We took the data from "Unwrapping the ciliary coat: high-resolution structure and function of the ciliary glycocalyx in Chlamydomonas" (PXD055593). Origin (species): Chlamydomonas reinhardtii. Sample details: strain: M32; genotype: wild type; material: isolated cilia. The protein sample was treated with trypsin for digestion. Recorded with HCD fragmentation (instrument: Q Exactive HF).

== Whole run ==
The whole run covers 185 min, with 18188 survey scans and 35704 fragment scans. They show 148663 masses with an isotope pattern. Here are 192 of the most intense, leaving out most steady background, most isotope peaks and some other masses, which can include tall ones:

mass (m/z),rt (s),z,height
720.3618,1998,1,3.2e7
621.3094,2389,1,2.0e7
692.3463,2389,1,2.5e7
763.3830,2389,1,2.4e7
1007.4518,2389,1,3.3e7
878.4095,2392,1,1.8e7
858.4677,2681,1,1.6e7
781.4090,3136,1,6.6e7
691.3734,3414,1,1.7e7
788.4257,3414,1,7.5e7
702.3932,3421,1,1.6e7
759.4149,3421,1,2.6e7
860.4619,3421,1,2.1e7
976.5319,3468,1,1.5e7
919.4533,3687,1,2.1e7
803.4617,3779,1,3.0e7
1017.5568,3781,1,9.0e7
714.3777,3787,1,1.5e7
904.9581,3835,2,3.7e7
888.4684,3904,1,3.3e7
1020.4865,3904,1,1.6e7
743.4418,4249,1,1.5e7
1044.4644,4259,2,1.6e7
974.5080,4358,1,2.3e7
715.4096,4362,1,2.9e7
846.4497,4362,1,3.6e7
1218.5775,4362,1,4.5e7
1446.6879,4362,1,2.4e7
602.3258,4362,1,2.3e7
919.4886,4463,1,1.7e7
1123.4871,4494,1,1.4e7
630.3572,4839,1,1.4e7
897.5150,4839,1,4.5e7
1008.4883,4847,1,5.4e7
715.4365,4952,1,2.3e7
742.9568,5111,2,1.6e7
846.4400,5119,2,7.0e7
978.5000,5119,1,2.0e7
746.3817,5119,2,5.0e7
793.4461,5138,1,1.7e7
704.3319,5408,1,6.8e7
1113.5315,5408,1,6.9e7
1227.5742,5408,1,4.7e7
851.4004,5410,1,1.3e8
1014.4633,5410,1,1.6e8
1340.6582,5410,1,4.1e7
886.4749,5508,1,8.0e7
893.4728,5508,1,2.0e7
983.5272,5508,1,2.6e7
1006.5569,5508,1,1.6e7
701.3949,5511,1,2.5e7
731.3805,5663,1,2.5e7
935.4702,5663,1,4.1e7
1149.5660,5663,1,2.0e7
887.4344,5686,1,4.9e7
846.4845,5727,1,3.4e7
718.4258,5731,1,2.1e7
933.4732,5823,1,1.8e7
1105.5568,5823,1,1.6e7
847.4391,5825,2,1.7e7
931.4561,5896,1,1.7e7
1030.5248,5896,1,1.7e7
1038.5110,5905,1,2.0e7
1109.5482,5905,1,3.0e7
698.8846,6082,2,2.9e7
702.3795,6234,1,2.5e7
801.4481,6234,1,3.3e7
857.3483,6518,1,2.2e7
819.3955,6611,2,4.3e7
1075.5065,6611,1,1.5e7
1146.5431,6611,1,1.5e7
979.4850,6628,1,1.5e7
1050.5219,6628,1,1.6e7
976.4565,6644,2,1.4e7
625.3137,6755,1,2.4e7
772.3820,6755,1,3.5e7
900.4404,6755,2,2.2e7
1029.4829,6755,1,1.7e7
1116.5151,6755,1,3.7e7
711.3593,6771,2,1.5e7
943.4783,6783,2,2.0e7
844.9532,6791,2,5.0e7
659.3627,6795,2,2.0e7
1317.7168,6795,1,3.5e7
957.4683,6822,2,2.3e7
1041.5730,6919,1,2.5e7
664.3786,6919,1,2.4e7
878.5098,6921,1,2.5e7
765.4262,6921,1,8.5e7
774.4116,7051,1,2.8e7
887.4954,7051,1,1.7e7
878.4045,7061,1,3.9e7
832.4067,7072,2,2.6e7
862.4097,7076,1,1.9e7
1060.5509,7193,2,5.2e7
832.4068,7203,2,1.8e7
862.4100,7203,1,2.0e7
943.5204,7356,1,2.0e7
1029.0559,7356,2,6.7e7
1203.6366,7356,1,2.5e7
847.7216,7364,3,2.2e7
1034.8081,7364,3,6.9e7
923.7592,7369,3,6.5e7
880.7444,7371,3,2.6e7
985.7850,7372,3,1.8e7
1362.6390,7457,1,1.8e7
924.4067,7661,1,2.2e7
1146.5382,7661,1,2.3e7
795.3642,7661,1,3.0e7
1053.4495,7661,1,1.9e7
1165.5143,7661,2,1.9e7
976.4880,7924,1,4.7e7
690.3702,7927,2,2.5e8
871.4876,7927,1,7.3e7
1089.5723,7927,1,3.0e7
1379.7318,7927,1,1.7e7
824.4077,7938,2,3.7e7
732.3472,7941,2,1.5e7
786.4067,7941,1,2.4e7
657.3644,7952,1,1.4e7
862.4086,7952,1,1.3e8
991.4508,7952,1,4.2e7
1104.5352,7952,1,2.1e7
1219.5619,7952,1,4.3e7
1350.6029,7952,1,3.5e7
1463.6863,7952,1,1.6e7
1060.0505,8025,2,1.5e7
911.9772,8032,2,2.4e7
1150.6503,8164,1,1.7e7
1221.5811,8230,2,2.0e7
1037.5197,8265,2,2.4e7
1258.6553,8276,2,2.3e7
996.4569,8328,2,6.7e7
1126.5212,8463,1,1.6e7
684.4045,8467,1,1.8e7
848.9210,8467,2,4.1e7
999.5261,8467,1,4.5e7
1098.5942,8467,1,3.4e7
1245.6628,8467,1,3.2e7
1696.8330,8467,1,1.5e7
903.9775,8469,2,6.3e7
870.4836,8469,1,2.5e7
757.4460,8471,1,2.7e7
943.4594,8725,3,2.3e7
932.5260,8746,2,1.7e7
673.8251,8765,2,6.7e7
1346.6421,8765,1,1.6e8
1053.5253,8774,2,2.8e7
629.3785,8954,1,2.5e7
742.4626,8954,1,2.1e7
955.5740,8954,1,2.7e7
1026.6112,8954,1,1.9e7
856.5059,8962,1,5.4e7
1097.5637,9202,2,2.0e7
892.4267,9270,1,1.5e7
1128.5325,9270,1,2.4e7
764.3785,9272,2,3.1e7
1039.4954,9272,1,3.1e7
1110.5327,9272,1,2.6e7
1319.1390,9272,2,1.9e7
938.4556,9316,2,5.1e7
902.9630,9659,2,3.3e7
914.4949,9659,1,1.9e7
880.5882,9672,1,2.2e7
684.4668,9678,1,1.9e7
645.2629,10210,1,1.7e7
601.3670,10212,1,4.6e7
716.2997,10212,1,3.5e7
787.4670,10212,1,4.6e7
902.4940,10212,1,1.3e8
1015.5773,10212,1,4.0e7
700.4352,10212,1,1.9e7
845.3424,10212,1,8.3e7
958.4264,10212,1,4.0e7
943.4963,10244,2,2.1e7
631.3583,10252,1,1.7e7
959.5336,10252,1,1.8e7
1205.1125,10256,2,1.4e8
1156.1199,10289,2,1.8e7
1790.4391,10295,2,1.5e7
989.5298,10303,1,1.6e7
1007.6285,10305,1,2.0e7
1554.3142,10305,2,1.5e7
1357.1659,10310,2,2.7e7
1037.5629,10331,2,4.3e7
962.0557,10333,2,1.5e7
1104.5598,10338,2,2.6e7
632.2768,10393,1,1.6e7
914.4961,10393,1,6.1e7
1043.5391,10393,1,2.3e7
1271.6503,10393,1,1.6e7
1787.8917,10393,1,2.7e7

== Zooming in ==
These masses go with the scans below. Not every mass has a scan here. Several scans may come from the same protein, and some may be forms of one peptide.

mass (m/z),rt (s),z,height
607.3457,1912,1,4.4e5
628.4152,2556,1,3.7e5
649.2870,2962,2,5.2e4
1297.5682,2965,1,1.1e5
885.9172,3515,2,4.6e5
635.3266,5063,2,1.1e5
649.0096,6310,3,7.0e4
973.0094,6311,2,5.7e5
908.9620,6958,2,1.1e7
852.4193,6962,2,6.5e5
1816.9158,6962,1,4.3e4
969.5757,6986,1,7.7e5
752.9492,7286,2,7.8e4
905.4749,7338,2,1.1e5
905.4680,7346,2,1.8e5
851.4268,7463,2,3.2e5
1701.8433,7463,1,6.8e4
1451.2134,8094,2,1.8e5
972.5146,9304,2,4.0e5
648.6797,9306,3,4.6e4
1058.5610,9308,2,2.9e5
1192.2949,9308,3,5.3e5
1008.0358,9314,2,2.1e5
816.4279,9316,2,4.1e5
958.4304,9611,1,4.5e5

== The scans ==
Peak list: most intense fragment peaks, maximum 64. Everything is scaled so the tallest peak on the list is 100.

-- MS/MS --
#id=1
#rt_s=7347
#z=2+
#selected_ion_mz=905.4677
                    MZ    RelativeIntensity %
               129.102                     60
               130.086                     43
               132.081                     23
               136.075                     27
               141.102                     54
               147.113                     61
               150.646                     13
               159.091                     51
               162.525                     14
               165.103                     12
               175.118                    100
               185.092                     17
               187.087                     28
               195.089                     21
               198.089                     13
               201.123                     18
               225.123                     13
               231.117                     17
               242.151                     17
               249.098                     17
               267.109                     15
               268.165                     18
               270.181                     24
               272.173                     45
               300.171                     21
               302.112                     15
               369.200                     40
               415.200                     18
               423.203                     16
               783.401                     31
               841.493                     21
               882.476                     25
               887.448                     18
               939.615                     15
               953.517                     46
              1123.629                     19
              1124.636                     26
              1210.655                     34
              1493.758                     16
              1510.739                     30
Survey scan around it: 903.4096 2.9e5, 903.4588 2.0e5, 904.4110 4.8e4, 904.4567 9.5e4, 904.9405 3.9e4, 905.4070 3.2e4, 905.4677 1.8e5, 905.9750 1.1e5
Best candidate: LWDANSGLAVATLEGHR
Assignment confidence: near certain
Source protein: EF-hand domain-containing protein (CHLRE_05g242200v5, A0A2K3DSF6)
Annotated peaks:
m/z 159.091: immonium W
m/z 175.118: y1+
m/z 195.089: int GH
m/z 242.151: int GLA
m/z 272.173: a2+
m/z 300.171: b2+
m/z 302.112: int WD
m/z 369.200: y3+
m/z 415.200: b3+
m/z 783.401: y7+
m/z 882.476: y8+
m/z 953.517: y9+
m/z 1123.629: y11+
m/z 1124.636: y11+ iso1
m/z 1210.655: y12+
m/z 1493.758: y15-NH3+
m/z 1510.739: y15+

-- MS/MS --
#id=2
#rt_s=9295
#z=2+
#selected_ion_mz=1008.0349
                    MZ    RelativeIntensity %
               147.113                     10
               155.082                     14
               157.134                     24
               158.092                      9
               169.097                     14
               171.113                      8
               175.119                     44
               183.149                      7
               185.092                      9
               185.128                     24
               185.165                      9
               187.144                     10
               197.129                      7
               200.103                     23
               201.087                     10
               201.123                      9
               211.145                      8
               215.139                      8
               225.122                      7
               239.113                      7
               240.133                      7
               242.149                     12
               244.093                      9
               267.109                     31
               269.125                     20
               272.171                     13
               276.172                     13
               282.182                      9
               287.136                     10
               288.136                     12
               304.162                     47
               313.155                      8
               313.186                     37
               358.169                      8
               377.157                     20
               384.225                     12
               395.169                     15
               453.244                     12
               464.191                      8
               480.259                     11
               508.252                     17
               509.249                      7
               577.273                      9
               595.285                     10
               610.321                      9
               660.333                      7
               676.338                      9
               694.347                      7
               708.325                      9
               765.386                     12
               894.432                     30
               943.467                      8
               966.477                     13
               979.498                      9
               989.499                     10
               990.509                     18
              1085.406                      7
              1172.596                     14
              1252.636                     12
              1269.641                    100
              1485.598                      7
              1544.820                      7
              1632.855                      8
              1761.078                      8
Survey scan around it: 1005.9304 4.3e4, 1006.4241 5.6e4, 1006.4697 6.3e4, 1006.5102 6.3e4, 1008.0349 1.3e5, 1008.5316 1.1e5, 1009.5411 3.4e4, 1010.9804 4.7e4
Best candidate: AIQASFKPPTSNIALGDER
Assignment confidence: near certain
Source protein: EF-hand domain-containing protein (CHLRE_10g466650v5, A8I1S7)
Annotated peaks:
m/z 157.134: a2+
m/z 158.092: y1-NH3+
m/z 175.119: y1+
m/z 185.128: b2+
m/z 242.149: int ALG
m/z 287.136: y2-NH3+
m/z 304.162: y2+
m/z 313.186: b3+
m/z 384.225: b4+
m/z 453.244: b5-H2O+
m/z 610.321: int PPTSNI
m/z 660.333: y6+
m/z 1172.596: y11+
m/z 1252.636: y12-NH3+
m/z 1269.641: y12+
m/z 1544.820: y14+

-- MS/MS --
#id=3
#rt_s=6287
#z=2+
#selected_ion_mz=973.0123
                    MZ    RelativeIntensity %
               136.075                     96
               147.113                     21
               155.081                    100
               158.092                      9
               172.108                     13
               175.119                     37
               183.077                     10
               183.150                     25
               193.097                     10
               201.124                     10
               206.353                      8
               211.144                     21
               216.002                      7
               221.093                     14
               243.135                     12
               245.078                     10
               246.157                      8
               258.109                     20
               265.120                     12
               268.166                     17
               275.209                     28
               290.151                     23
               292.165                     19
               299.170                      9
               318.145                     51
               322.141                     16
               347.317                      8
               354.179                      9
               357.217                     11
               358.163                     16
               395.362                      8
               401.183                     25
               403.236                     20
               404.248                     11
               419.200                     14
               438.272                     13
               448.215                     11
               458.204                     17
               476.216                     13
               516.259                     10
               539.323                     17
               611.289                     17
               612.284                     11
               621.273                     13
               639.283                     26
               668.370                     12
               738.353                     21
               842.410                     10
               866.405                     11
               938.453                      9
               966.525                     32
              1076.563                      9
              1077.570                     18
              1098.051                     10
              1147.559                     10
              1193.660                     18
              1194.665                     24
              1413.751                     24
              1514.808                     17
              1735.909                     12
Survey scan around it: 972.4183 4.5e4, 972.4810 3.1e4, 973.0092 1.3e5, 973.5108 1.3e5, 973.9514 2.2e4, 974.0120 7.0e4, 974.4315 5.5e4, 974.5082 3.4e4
Best candidate: IPGYTGYVQGLQETYKK
Assignment confidence: near certain
Source protein: EF-hand domain-containing protein (CHLRE_10g466650v5, A8I1S7)
Annotated peaks:
m/z 136.075: immonium Y
m/z 147.113: y1+
m/z 183.150: a2+
m/z 211.144: b2+
m/z 268.166: b3+
m/z 275.209: y2+
m/z 299.170: int QGL
m/z 318.145: int PGY
m/z 322.141: int GYT
m/z 438.272: y3+
m/z 476.216: int PGYTG
m/z 539.323: y4+
m/z 639.283: int PGYTGY
m/z 668.370: y5+
m/z 966.525: y8+
m/z 1076.563: y9-H2O+
m/z 1077.570: y9-NH3+
m/z 1193.660: y10+
m/z 1194.665: y10+ iso1
m/z 1413.751: y12+
m/z 1514.808: y13+

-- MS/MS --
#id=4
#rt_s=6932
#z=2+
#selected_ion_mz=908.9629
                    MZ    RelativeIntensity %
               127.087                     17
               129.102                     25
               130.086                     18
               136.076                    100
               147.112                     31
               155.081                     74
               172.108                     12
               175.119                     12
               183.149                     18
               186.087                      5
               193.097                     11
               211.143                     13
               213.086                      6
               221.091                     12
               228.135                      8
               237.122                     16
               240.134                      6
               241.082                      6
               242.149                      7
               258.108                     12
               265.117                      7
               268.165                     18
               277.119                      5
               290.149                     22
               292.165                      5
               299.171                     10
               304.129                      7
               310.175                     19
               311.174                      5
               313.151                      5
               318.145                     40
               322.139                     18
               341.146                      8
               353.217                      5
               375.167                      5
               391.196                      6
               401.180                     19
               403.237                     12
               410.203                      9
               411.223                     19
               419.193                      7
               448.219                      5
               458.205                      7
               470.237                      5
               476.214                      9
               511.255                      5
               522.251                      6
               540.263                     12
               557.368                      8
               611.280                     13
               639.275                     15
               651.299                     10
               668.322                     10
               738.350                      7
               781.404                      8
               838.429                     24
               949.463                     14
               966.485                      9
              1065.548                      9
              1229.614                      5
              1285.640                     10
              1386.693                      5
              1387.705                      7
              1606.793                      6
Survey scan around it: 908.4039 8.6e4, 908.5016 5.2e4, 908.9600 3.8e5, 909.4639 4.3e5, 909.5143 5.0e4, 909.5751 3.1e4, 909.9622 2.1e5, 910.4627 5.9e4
Compared with scan 3, this peptide measures about 128.10 Da lighter. Shared peaks include scan 3's b2+, b3+ and y1+. Shifted by that mass: scan 3's y3+ to 310.175 (y2+ here), y4+ to 411.223 (y3+ here), y5+ to 540.263 (y4+ here), y8+ to 838.429 (y7+ here), y10+ to 1065.548 (y9+ here).
Best candidate: IPGYTGYVQGLQETYK
Assignment confidence: near certain
Source protein: EF-hand domain-containing protein (CHLRE_10g466650v5, A8I1S7)
Annotated peaks:
m/z 127.087: int PG-CO
m/z 129.102: y1-H2O+
m/z 130.086: y1-NH3+
m/z 136.076: immonium Y
m/z 147.112: y1+
m/z 155.081: int PG
m/z 183.149: a2+
m/z 186.087: int QG
m/z 193.097: int GY-CO
m/z 211.143: b2+
m/z 221.091: int GY
m/z 228.135: int VQ
m/z 237.122: int YT-CO
m/z 242.149: int LQ
m/z 258.108: int QE
m/z 265.117: int YT
m/z 268.165: b3+
m/z 292.165: y2-H2O+
m/z 299.171: int QGL
m/z 304.129: int GYT-H2O
m/z 310.175: y2+
m/z 318.145: int PGY
m/z 322.139: int GYT
m/z 391.196: int YVQ
m/z 411.223: y3+
m/z 419.193: int PGYT
m/z 448.219: int GYVQ
m/z 476.214: int PGYTG
m/z 522.251: y4-H2O+
m/z 540.263: y4+
m/z 639.275: int PGYTGY
m/z 651.299: y5-NH3+
m/z 668.322: y5+
m/z 781.404: y6+
m/z 838.429: y7+
m/z 949.463: y8-NH3+
m/z 966.485: y8+
m/z 1065.548: y9+
m/z 1285.640: y11+
m/z 1386.693: y12+
m/z 1387.705: y12+ iso1

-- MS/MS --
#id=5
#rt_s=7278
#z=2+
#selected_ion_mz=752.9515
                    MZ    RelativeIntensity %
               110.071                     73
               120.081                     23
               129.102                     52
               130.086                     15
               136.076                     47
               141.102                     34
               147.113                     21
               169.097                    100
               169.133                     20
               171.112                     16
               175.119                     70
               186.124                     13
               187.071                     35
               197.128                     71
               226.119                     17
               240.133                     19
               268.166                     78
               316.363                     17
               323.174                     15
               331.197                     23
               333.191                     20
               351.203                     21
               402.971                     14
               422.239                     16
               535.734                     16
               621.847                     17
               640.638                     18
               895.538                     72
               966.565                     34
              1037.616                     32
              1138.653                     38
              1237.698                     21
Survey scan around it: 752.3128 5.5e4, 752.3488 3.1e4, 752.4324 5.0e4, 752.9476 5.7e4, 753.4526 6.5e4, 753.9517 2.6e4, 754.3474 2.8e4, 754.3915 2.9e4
Best candidate: VPAVTAAPALLTAPGR
Assignment confidence: very likely
Source protein: Uncharacterized protein (CHLRE_04g220800v5, A0A2K3DU89)
Annotated peaks:
m/z 169.133: a2+
m/z 175.119: y1+
m/z 197.128: b2+
m/z 226.119: int APG
m/z 240.133: int AAP
m/z 268.166: b3+
m/z 895.538: y9+
m/z 966.565: y10+
m/z 1037.616: y11+
m/z 1138.653: y12+

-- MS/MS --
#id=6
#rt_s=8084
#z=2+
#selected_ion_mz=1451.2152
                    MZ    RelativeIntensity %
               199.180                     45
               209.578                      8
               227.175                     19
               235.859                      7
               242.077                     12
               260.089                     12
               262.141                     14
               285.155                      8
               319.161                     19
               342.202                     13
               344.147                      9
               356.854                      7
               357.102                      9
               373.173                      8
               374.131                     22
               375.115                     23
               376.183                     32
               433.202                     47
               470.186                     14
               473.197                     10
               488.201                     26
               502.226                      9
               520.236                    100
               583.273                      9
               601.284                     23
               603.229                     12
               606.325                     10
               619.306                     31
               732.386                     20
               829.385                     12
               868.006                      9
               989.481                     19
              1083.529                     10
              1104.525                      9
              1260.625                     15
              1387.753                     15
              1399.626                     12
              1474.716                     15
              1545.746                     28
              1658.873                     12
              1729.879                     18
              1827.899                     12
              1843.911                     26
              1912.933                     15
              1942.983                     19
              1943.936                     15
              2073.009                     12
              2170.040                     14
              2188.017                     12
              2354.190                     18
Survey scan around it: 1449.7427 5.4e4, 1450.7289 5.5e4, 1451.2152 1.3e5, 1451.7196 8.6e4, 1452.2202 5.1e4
Best candidate: IIDGSDLDEVNALAVDRDGEALVSGGGDK picked at isotope +1
Assignment confidence: toss-up
Close rivals: IIDGSDLDEVN[Deamidated]ALAVDRDGEALVSGGGDK (long shot)
Source protein: Cilia- and flagella-associated protein 52 (CFAP52, A8ILK1), if the peptide is right
Annotated peaks under the best match:
m/z 199.180: a2+
m/z 227.175: b2+
m/z 242.077: int DGS-H2O
m/z 260.089: int DGS
m/z 262.141: y2+
m/z 285.155: int VNA
m/z 319.161: y3+
m/z 342.202: b3+
m/z 344.147: int DLD
m/z 373.173: int IDGS
m/z 375.115: int DGSD
m/z 376.183: y4+
m/z 433.202: y5+
m/z 502.226: y6-H2O+
m/z 520.236: y6+
m/z 583.273: b6-H2O+
m/z 601.284: b6+
m/z 619.306: y7+
m/z 732.386: y8+
m/z 829.385: b8+
m/z 989.481: y11+
m/z 1104.525: y12+
m/z 1260.625: y13+
m/z 1474.716: y15+
m/z 1545.746: y16+
m/z 1729.879: y18+
m/z 1843.911: y19+
m/z 1942.983: y20+
m/z 2170.040: y22-NH3+

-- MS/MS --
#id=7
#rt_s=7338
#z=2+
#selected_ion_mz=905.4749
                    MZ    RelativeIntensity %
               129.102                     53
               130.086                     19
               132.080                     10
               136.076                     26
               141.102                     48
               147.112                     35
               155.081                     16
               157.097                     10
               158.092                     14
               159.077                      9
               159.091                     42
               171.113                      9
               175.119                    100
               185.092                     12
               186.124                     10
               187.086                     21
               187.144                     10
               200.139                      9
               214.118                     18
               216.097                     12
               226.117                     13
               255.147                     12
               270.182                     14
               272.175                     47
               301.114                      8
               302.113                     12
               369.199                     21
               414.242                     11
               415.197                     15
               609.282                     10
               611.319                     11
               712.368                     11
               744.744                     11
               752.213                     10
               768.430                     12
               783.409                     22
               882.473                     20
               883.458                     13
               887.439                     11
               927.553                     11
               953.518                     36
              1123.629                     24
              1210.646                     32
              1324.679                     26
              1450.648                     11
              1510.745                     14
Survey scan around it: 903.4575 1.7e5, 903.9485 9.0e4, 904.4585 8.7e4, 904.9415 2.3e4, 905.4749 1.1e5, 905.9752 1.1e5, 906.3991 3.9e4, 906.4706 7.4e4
Same precursor as scan 1 and at about the same time. Recurring here: that scan's y1+, y3+, y7+, y8+, y9+, y11+, y12+ and y15+.
Best candidate: LWDANSGLAVATLEGHR
Assignment confidence: near certain
Source protein: EF-hand domain-containing protein (CHLRE_05g242200v5, A0A2K3DSF6)
Annotated peaks:
m/z 158.092: y1-NH3+
m/z 159.091: immonium W
m/z 171.113: int GL
m/z 175.119: y1+
m/z 272.175: a2+
m/z 301.114: int DAN
m/z 302.113: int WD
m/z 369.199: y3+
m/z 415.197: b3+
m/z 611.319: y5+
m/z 712.368: y6+
m/z 783.409: y7+
m/z 882.473: y8+
m/z 953.518: y9+
m/z 1123.629: y11+
m/z 1210.646: y12+
m/z 1324.679: y13+
m/z 1510.745: y15+

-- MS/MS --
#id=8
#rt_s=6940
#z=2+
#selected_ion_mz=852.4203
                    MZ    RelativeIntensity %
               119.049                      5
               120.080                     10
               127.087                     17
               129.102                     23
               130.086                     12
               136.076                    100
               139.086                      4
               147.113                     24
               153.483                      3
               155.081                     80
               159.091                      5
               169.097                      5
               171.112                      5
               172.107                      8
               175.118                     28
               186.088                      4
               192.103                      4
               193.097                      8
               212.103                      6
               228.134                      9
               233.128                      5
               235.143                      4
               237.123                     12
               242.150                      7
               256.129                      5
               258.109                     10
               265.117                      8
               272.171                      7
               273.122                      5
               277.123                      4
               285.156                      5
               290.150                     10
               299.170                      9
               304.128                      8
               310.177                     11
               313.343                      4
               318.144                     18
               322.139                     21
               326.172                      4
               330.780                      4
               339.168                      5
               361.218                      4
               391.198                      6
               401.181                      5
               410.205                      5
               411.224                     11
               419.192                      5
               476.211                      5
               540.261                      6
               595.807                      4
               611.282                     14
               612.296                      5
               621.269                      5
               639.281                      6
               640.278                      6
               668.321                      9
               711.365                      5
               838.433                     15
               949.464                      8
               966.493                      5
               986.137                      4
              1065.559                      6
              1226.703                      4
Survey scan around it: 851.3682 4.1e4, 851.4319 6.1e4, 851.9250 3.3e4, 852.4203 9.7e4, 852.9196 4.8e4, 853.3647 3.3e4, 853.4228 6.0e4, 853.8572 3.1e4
Compared with scan 4, the neutral mass is about 113.09 Da lighter. Recurring here: scan 4's y1+, y2+, y3+, y4+, y5+, y7+, y8+ and y9+. Shifted by that mass: that scan's b3+ to 155.081 (b2+ here).
Best candidate: PGYTGYVQGLQETYK
Assignment confidence: near certain
Source protein: EF-hand domain-containing protein (CHLRE_10g466650v5, A8I1S7)
Annotated peaks:
m/z 127.087: a2+
m/z 129.102: y1-H2O+
m/z 130.086: y1-NH3+
m/z 136.076: immonium Y
m/z 147.113: y1+
m/z 155.081: b2+
m/z 171.112: int GL
m/z 186.088: int QG
m/z 228.134: int VQ
m/z 237.123: int YT-CO
m/z 242.150: int LQ
m/z 258.109: int QE
m/z 265.117: int YT
m/z 285.156: int VQG
m/z 290.150: a3+
m/z 299.170: int QGL
m/z 304.128: int GYT-H2O
m/z 310.177: y2+
m/z 318.144: b3+
m/z 322.139: int GYT
m/z 391.198: a4+
m/z 401.181: b4-H2O+
m/z 411.224: y3+
m/z 419.192: b4+
m/z 476.211: b5+
m/z 540.261: y4+
m/z 611.282: a6+
m/z 621.269: b6-H2O+
m/z 639.281: b6+
m/z 668.321: y5+
m/z 838.433: y7+
m/z 949.464: y8-NH3+
m/z 966.493: y8+
m/z 1065.559: y9+

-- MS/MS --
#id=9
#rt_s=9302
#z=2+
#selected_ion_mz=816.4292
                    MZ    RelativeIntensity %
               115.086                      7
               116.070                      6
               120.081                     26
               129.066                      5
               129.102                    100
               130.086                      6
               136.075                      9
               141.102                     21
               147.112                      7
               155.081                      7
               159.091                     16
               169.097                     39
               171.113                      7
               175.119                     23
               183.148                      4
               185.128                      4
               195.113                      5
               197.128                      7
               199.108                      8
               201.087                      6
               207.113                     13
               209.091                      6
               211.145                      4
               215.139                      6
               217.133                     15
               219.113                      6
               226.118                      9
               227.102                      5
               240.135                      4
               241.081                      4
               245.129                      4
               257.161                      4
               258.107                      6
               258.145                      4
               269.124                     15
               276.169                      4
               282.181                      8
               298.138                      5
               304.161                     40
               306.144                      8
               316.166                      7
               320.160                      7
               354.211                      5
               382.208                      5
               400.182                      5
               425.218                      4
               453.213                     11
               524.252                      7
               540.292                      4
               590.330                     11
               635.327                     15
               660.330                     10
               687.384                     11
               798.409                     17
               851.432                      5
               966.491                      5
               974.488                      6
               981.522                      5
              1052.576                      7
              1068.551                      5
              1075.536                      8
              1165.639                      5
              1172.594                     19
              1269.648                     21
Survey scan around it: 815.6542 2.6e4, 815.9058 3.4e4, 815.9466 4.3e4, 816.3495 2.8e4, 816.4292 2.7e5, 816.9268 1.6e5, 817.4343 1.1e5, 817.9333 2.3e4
Against scan 2, the neutral mass is about 383.21 Da lighter. Shared peaks include scan 2's y1+, y2+, y6+, y11+ and y12+.
Best candidate: SFKPPTSNIALGDER
Assignment confidence: near certain
Source protein: EF-hand domain-containing protein (CHLRE_10g466650v5, A8I1S7)
Annotated peaks:
m/z 120.081: immonium F
m/z 175.119: y1+
m/z 207.113: a2+
m/z 304.161: y2+
m/z 400.182: int PTSN
m/z 635.327: y12++
m/z 660.330: y6+
m/z 974.488: y9+
m/z 1075.536: y10+
m/z 1172.594: y11+
m/z 1269.648: y12+

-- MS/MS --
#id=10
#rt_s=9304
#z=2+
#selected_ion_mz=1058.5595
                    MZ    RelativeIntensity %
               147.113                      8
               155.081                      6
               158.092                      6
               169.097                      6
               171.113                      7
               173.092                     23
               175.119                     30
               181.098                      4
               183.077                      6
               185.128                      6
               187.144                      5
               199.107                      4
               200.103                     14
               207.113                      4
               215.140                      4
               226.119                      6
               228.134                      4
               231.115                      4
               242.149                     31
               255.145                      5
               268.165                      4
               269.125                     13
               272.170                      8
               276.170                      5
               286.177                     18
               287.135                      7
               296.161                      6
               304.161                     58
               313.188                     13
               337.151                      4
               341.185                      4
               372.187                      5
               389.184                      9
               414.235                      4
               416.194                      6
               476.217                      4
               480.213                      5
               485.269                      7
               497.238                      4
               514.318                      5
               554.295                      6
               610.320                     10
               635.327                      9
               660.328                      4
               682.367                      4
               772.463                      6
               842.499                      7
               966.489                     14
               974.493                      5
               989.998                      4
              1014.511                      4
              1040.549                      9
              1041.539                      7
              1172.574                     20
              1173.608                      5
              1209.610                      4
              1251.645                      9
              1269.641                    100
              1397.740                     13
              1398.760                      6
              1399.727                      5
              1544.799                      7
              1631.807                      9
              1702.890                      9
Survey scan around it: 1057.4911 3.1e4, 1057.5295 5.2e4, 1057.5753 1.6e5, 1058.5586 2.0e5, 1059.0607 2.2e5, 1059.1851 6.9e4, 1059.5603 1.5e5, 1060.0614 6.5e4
Compared with scan 2, the neutral mass is about 101.05 Da heavier. The peaks in common include that scan's y1+, y2+, y6+, y11+, y12+ and y14+. Shifted by that mass: scan 2's b2+ to 286.177 (b3+ here), b3+ to 414.235 (b4+ here), b4+ to 485.269 (b5+ here).
Best candidate: TAIQASFKPPTSNIALGDER
Assignment confidence: near certain
Source protein: EF-hand domain-containing protein (CHLRE_10g466650v5, A8I1S7)
Annotated peaks:
m/z 155.081: b2-H2O+
m/z 158.092: y1-NH3+
m/z 171.113: int LG
m/z 173.092: b2+
m/z 175.119: y1+
m/z 181.098: int PT-H2O
m/z 185.128: int AI
m/z 199.107: int PT
m/z 200.103: int QA
m/z 228.134: int NI
m/z 242.149: int IQ
m/z 268.165: b3-H2O+
m/z 276.170: int FK
m/z 286.177: b3+
m/z 287.135: y2-NH3+
m/z 296.161: int PPT
m/z 304.161: y2+
m/z 313.188: int AIQ
m/z 414.235: b4+
m/z 476.217: y4+
m/z 485.269: b5+
m/z 497.238: int PPTSN
m/z 554.295: b6-H2O+
m/z 610.320: int PPTSNI
m/z 635.327: y12++
m/z 660.328: y6+
m/z 974.493: y9+
m/z 1172.574: y11+
m/z 1251.645: y12-H2O+
m/z 1269.641: y12+
m/z 1397.740: y13+
m/z 1544.799: y14+
m/z 1631.807: y15+
m/z 1702.890: y16+

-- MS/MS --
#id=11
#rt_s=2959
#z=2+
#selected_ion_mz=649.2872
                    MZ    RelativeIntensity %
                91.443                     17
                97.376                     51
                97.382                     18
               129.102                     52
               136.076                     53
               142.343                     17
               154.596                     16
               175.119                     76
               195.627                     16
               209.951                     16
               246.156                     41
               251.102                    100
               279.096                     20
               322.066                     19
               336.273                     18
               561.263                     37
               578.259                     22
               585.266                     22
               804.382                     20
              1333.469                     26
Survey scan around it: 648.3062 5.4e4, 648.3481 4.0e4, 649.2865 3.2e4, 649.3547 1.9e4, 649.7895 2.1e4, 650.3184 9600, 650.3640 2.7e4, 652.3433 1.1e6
Best candidate: DYSQDKADEAR
Assignment confidence: near certain
Source protein: EF-hand domain-containing protein (CHLRE_10g466650v5, A8I1S7)
Annotated peaks:
m/z 136.076: immonium Y
m/z 175.119: y1+
m/z 246.156: y2+
m/z 251.102: a2+
m/z 279.096: b2+
m/z 561.263: y5+
m/z 804.382: y7+

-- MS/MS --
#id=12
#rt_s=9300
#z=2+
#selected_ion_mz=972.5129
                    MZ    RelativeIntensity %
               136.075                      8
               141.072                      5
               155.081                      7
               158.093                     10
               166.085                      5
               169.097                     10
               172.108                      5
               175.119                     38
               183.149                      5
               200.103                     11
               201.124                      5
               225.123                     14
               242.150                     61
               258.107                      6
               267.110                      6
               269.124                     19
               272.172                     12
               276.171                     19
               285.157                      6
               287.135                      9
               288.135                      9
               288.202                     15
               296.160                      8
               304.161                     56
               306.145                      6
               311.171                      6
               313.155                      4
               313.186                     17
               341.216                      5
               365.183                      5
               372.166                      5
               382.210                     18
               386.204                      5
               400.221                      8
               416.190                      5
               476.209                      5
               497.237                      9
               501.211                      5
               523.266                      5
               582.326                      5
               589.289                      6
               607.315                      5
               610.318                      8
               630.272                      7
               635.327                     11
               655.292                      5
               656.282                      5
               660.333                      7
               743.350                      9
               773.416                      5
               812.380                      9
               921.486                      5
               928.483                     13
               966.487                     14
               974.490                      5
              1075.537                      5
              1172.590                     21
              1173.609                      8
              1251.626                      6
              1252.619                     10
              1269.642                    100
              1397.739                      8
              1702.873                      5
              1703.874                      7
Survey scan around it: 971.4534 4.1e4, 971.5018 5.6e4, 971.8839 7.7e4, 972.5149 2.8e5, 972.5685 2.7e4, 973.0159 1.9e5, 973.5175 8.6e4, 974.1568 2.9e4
Compared with scan 2, this peptide measures about 71.04 Da lighter. Recurring here: scan 2's y1+, y2+, y6+, y11+ and y12+. Shifted by that mass: that scan's b3+ to 242.150 (b2+ here), b4+ to 313.186 (b3+ here).
Best candidate: IQASFKPPTSNIALGDER
Assignment confidence: near certain
Source protein: EF-hand domain-containing protein (CHLRE_10g466650v5, A8I1S7)
Annotated peaks:
m/z 158.093: y1-NH3+
m/z 172.108: int QA-CO
m/z 175.119: y1+
m/z 200.103: int QA
m/z 225.123: b2-NH3+
m/z 242.150: b2+
m/z 276.171: int FK
m/z 287.135: y2-NH3+
m/z 288.135: int ASF-H2O
m/z 296.160: b3-NH3+
m/z 304.161: y2+
m/z 306.145: int ASF
m/z 313.186: b3+
m/z 382.210: b4-H2O+
m/z 386.204: int SNIA
m/z 400.221: b4+
m/z 476.209: y4+
m/z 497.237: int PPTSN
m/z 589.289: y5+
m/z 610.318: int PPTSNI
m/z 635.327: y12++
m/z 660.333: y6+
m/z 773.416: y7+
m/z 974.490: y9+
m/z 1075.537: y10+
m/z 1172.590: y11+
m/z 1251.626: y12-H2O+
m/z 1252.619: y12-NH3+
m/z 1269.642: y12+
m/z 1397.739: y13+
m/z 1702.873: y16+
m/z 1703.874: y16+ iso1

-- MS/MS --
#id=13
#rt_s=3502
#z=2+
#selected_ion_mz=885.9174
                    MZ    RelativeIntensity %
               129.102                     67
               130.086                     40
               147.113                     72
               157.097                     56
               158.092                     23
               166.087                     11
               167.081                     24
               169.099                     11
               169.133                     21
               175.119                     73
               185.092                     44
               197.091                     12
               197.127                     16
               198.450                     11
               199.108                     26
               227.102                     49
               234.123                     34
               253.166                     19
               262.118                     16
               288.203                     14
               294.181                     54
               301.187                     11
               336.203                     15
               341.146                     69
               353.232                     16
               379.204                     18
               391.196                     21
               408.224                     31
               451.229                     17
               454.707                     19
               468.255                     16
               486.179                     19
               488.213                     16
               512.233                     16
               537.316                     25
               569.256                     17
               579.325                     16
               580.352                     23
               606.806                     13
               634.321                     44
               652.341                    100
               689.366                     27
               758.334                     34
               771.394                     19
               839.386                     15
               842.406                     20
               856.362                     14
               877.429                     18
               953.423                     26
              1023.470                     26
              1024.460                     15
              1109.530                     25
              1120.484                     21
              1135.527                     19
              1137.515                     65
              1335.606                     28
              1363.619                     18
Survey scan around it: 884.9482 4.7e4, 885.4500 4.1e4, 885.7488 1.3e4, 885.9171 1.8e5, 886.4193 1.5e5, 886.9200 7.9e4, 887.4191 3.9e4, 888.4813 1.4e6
Best candidate: PSPVRDPC[Carbamidomethyl]NNPENFK
Assignment confidence: near certain
Source protein: EF-hand domain-containing protein (CHLRE_10g466650v5, A8I1S7)
Annotated peaks:
m/z 129.102: y1-H2O+
m/z 130.086: y1-NH3+
m/z 147.113: y1+
m/z 157.097: a2+
m/z 167.081: b2-H2O+
m/z 169.133: int PV-CO
m/z 185.092: b2+
m/z 197.127: int PV
m/z 199.108: int PE-CO
m/z 227.102: int PE
m/z 234.123: int NF-CO
m/z 262.118: int NF
m/z 294.181: y2+
m/z 341.146: int NPE
m/z 353.232: int PVR
m/z 391.196: y3-NH3+
m/z 408.224: y3+
m/z 468.255: int PVRD
m/z 486.179: int PC[Carbamidomethyl]NN
m/z 488.213: int PENF
m/z 512.233: b9++
m/z 537.316: b5+
m/z 569.256: b10++
m/z 634.321: y5+
m/z 652.341: b6+
m/z 1023.470: b9+
m/z 1120.484: b10-NH3+
m/z 1137.515: b10+
m/z 1335.606: a12+
m/z 1363.619: b12+

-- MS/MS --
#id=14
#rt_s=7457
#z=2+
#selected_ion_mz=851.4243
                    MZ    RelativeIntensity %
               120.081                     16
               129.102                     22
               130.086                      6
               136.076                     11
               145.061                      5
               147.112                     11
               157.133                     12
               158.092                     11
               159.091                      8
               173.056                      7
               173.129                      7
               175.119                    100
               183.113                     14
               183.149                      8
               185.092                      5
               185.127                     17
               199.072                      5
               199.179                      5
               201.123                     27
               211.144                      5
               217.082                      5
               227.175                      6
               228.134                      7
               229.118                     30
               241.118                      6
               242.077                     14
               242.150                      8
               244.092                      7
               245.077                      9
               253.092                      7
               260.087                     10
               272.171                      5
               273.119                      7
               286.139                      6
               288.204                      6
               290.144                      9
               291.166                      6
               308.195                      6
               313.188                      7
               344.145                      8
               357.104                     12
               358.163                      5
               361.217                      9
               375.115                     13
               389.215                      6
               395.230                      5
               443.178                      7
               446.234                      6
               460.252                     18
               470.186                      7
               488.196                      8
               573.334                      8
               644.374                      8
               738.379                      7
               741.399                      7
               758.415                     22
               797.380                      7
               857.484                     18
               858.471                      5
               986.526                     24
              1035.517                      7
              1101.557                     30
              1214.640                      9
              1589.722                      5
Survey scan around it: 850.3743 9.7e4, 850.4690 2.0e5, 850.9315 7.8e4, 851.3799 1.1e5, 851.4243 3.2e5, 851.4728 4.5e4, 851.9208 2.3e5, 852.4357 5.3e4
Best candidate: IDGSDLDEVNALAVDR
Assignment confidence: near certain
Source protein: Cilia- and flagella-associated protein 52 (CFAP52, A8ILK1)
Annotated peaks:
m/z 145.061: int GS
m/z 157.133: int AL-CO
m/z 158.092: y1-NH3+
m/z 173.056: int DG
m/z 175.119: y1+
m/z 185.127: int AL
m/z 201.123: a2+
m/z 217.082: int DE-CO
m/z 229.118: b2+
m/z 242.077: int DGS-H2O
m/z 245.077: int DE
m/z 260.087: int DGS
m/z 273.119: y2-NH3+
m/z 286.139: b3+
m/z 290.144: y2+
m/z 344.145: int DLD
m/z 358.163: int LDE
m/z 375.115: int DGSD
m/z 389.215: y3+
m/z 460.252: y4+
m/z 470.186: b5-H2O+
m/z 488.196: b5+
m/z 573.334: y5+
m/z 644.374: y6+
m/z 758.415: y7+
m/z 857.484: y8+
m/z 986.526: y9+
m/z 1101.557: y10+
m/z 1214.640: y11+

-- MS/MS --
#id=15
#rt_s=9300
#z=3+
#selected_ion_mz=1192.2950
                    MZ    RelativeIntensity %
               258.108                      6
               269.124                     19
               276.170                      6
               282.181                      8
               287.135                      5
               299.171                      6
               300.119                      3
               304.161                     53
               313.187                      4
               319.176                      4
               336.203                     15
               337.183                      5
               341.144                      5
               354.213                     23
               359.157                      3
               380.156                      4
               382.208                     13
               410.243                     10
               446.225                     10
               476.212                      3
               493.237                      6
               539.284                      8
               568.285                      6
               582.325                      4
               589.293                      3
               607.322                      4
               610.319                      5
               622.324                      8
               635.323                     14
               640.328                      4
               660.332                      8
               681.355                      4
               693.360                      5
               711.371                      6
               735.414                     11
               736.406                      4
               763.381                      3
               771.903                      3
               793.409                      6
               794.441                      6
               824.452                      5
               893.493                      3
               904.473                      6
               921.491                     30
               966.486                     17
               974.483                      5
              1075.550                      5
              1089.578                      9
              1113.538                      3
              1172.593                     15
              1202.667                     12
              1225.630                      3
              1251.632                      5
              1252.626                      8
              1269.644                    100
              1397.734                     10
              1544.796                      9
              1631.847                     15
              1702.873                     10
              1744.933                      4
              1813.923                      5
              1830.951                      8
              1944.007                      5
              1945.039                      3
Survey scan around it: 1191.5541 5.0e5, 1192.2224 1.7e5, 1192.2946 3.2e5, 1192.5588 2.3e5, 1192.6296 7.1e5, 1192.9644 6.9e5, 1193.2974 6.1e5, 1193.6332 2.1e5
Relative to scan 10, this peptide measures about 1458.76 Da heavier. The two peak together, so the shorter may have broken off the longer in the ion source. Recurring here: that scan's y6+, y9+, y11+, y12+, y12++, y13+, y14+ and y16+. Shifted by that mass: scan 10's b2+ to 1631.847 (b15+ here), b3+ to 1744.933 (b16+ here), b5+ to 1944.007 (b18+ here).
Best candidate: KPQPGNLWPALQETAIQASFKPPTSNIALGDER
Assignment confidence: near certain
Source protein: EF-hand domain-containing protein (CHLRE_10g466650v5, A8I1S7)
Annotated peaks:
m/z 258.108: int QE
m/z 269.124: int PGN
m/z 276.170: int FK
m/z 282.181: int PAL
m/z 287.135: y2-NH3+
m/z 299.171: int NIA
m/z 304.161: y2+
m/z 313.187: int ALQ
m/z 336.203: b3-H2O+
m/z 337.183: b3-NH3+
m/z 341.144: int QET-H2O
m/z 354.213: b3+
m/z 359.157: int QET
m/z 382.208: int PGNL
m/z 476.212: y4+
m/z 539.284: int PALQE
m/z 568.285: int PGNLW
m/z 589.293: y5+
m/z 607.322: int PQPGNL
m/z 610.319: int PPTSNI
m/z 622.324: b6+
m/z 635.323: y12++
m/z 640.328: int PALQET
m/z 660.332: y6+
m/z 735.414: b7+
m/z 771.903: b14-H2O++
m/z 893.493: a8+
m/z 904.473: b8-NH3+
m/z 921.491: b8+
m/z 974.483: y9+
m/z 1075.550: y10+
m/z 1089.578: b10+
m/z 1172.593: y11+
m/z 1202.667: b11+
m/z 1251.632: y12-H2O+
m/z 1252.626: y12-NH3+
m/z 1269.644: y12+
m/z 1397.734: y13+
m/z 1544.796: y14+
m/z 1631.847: b15+
m/z 1702.873: y16+
m/z 1744.933: b16+
m/z 1813.923: y17-NH3+
m/z 1830.951: y17+
m/z 1944.007: b18+

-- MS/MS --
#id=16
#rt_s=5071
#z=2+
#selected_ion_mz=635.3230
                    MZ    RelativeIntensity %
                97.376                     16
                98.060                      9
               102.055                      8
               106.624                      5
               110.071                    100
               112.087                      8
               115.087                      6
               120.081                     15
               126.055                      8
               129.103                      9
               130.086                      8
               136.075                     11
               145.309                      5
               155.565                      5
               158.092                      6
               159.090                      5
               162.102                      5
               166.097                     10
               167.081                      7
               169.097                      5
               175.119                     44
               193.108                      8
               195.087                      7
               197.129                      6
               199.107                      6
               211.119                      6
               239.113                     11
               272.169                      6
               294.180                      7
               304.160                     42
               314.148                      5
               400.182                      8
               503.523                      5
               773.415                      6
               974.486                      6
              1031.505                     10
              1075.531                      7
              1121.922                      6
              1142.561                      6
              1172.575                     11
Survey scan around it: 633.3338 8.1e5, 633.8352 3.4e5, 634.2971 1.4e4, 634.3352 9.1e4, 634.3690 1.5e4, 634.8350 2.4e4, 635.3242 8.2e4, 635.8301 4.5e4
Against scan 9, the neutral mass is about 362.21 Da lighter. Shared peaks include that scan's y1+, y2+, y9+, y10+ and y11+.
Best candidate: PPTSNIALGDER
Assignment confidence: near certain
Source protein: EF-hand domain-containing protein (CHLRE_10g466650v5, A8I1S7)
Annotated peaks:
m/z 102.055: immonium E
m/z 112.087: immonium R-NH3
m/z 158.092: y1-NH3+
m/z 175.119: y1+
m/z 304.160: y2+
m/z 400.182: int PTSN
m/z 773.415: y7+
m/z 974.486: y9+
m/z 1075.531: y10+
m/z 1172.575: y11+

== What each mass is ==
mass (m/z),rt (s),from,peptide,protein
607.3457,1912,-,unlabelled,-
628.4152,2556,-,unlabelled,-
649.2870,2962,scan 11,DYSQDKADEAR,EF-hand domain-containing protein (A8I1S7)
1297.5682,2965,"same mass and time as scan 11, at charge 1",DYSQDKADEAR,EF-hand domain-containing protein (A8I1S7)
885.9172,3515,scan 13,PSPVRDPC[Carbamidomethyl]NNPENFK,EF-hand domain-containing protein (A8I1S7)
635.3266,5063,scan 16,PPTSNIALGDER,EF-hand domain-containing protein (A8I1S7)
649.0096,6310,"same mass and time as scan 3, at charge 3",IPGYTGYVQGLQETYKK,EF-hand domain-containing protein (A8I1S7)
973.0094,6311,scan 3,IPGYTGYVQGLQETYKK,EF-hand domain-containing protein (A8I1S7)
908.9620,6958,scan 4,IPGYTGYVQGLQETYK,EF-hand domain-containing protein (A8I1S7)
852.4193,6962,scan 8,PGYTGYVQGLQETYK,EF-hand domain-containing protein (A8I1S7)
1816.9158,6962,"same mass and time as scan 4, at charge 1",IPGYTGYVQGLQETYK,EF-hand domain-containing protein (A8I1S7)
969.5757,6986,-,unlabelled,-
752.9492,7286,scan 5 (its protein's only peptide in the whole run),VPAVTAAPALLTAPGR,Uncharacterized protein (A0A2K3DU89) (rests on one peptide)
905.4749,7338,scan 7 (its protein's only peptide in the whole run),LWDANSGLAVATLEGHR,EF-hand domain-containing protein (A0A2K3DSF6) (rests on one peptide)
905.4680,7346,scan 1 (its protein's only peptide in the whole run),LWDANSGLAVATLEGHR,EF-hand domain-containing protein (A0A2K3DSF6) (rests on one peptide)
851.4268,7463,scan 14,IDGSDLDEVNALAVDR,CFAP52
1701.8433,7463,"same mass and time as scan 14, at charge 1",IDGSDLDEVNALAVDR,CFAP52
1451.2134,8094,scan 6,IIDGSDLDEVNALAVDRDGEALVSGGGDK picked at isotope +1 (uncertain),"CFAP52, if the peptide is right"
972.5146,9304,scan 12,IQASFKPPTSNIALGDER,EF-hand domain-containing protein (A8I1S7)
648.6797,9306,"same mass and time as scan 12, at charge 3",IQASFKPPTSNIALGDER,EF-hand domain-containing protein (A8I1S7)
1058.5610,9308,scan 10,TAIQASFKPPTSNIALGDER,EF-hand domain-containing protein (A8I1S7)
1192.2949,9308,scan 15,KPQPGNLWPALQETAIQASFKPPTSNIALGDER,EF-hand domain-containing protein (A8I1S7)
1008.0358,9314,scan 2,AIQASFKPPTSNIALGDER,EF-hand domain-containing protein (A8I1S7)
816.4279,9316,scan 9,SFKPPTSNIALGDER,EF-hand domain-containing protein (A8I1S7)
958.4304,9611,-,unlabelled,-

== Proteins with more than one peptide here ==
- Scans 2, 3, 4, 8, 9, 10, 11, 12, 13, 15 and 16: 11 peptides of EF-hand domain-containing protein (CHLRE_10g466650v5, A8I1S7). These scans cover residues 17-33, 61-108 and 261-271 of its 352 residues.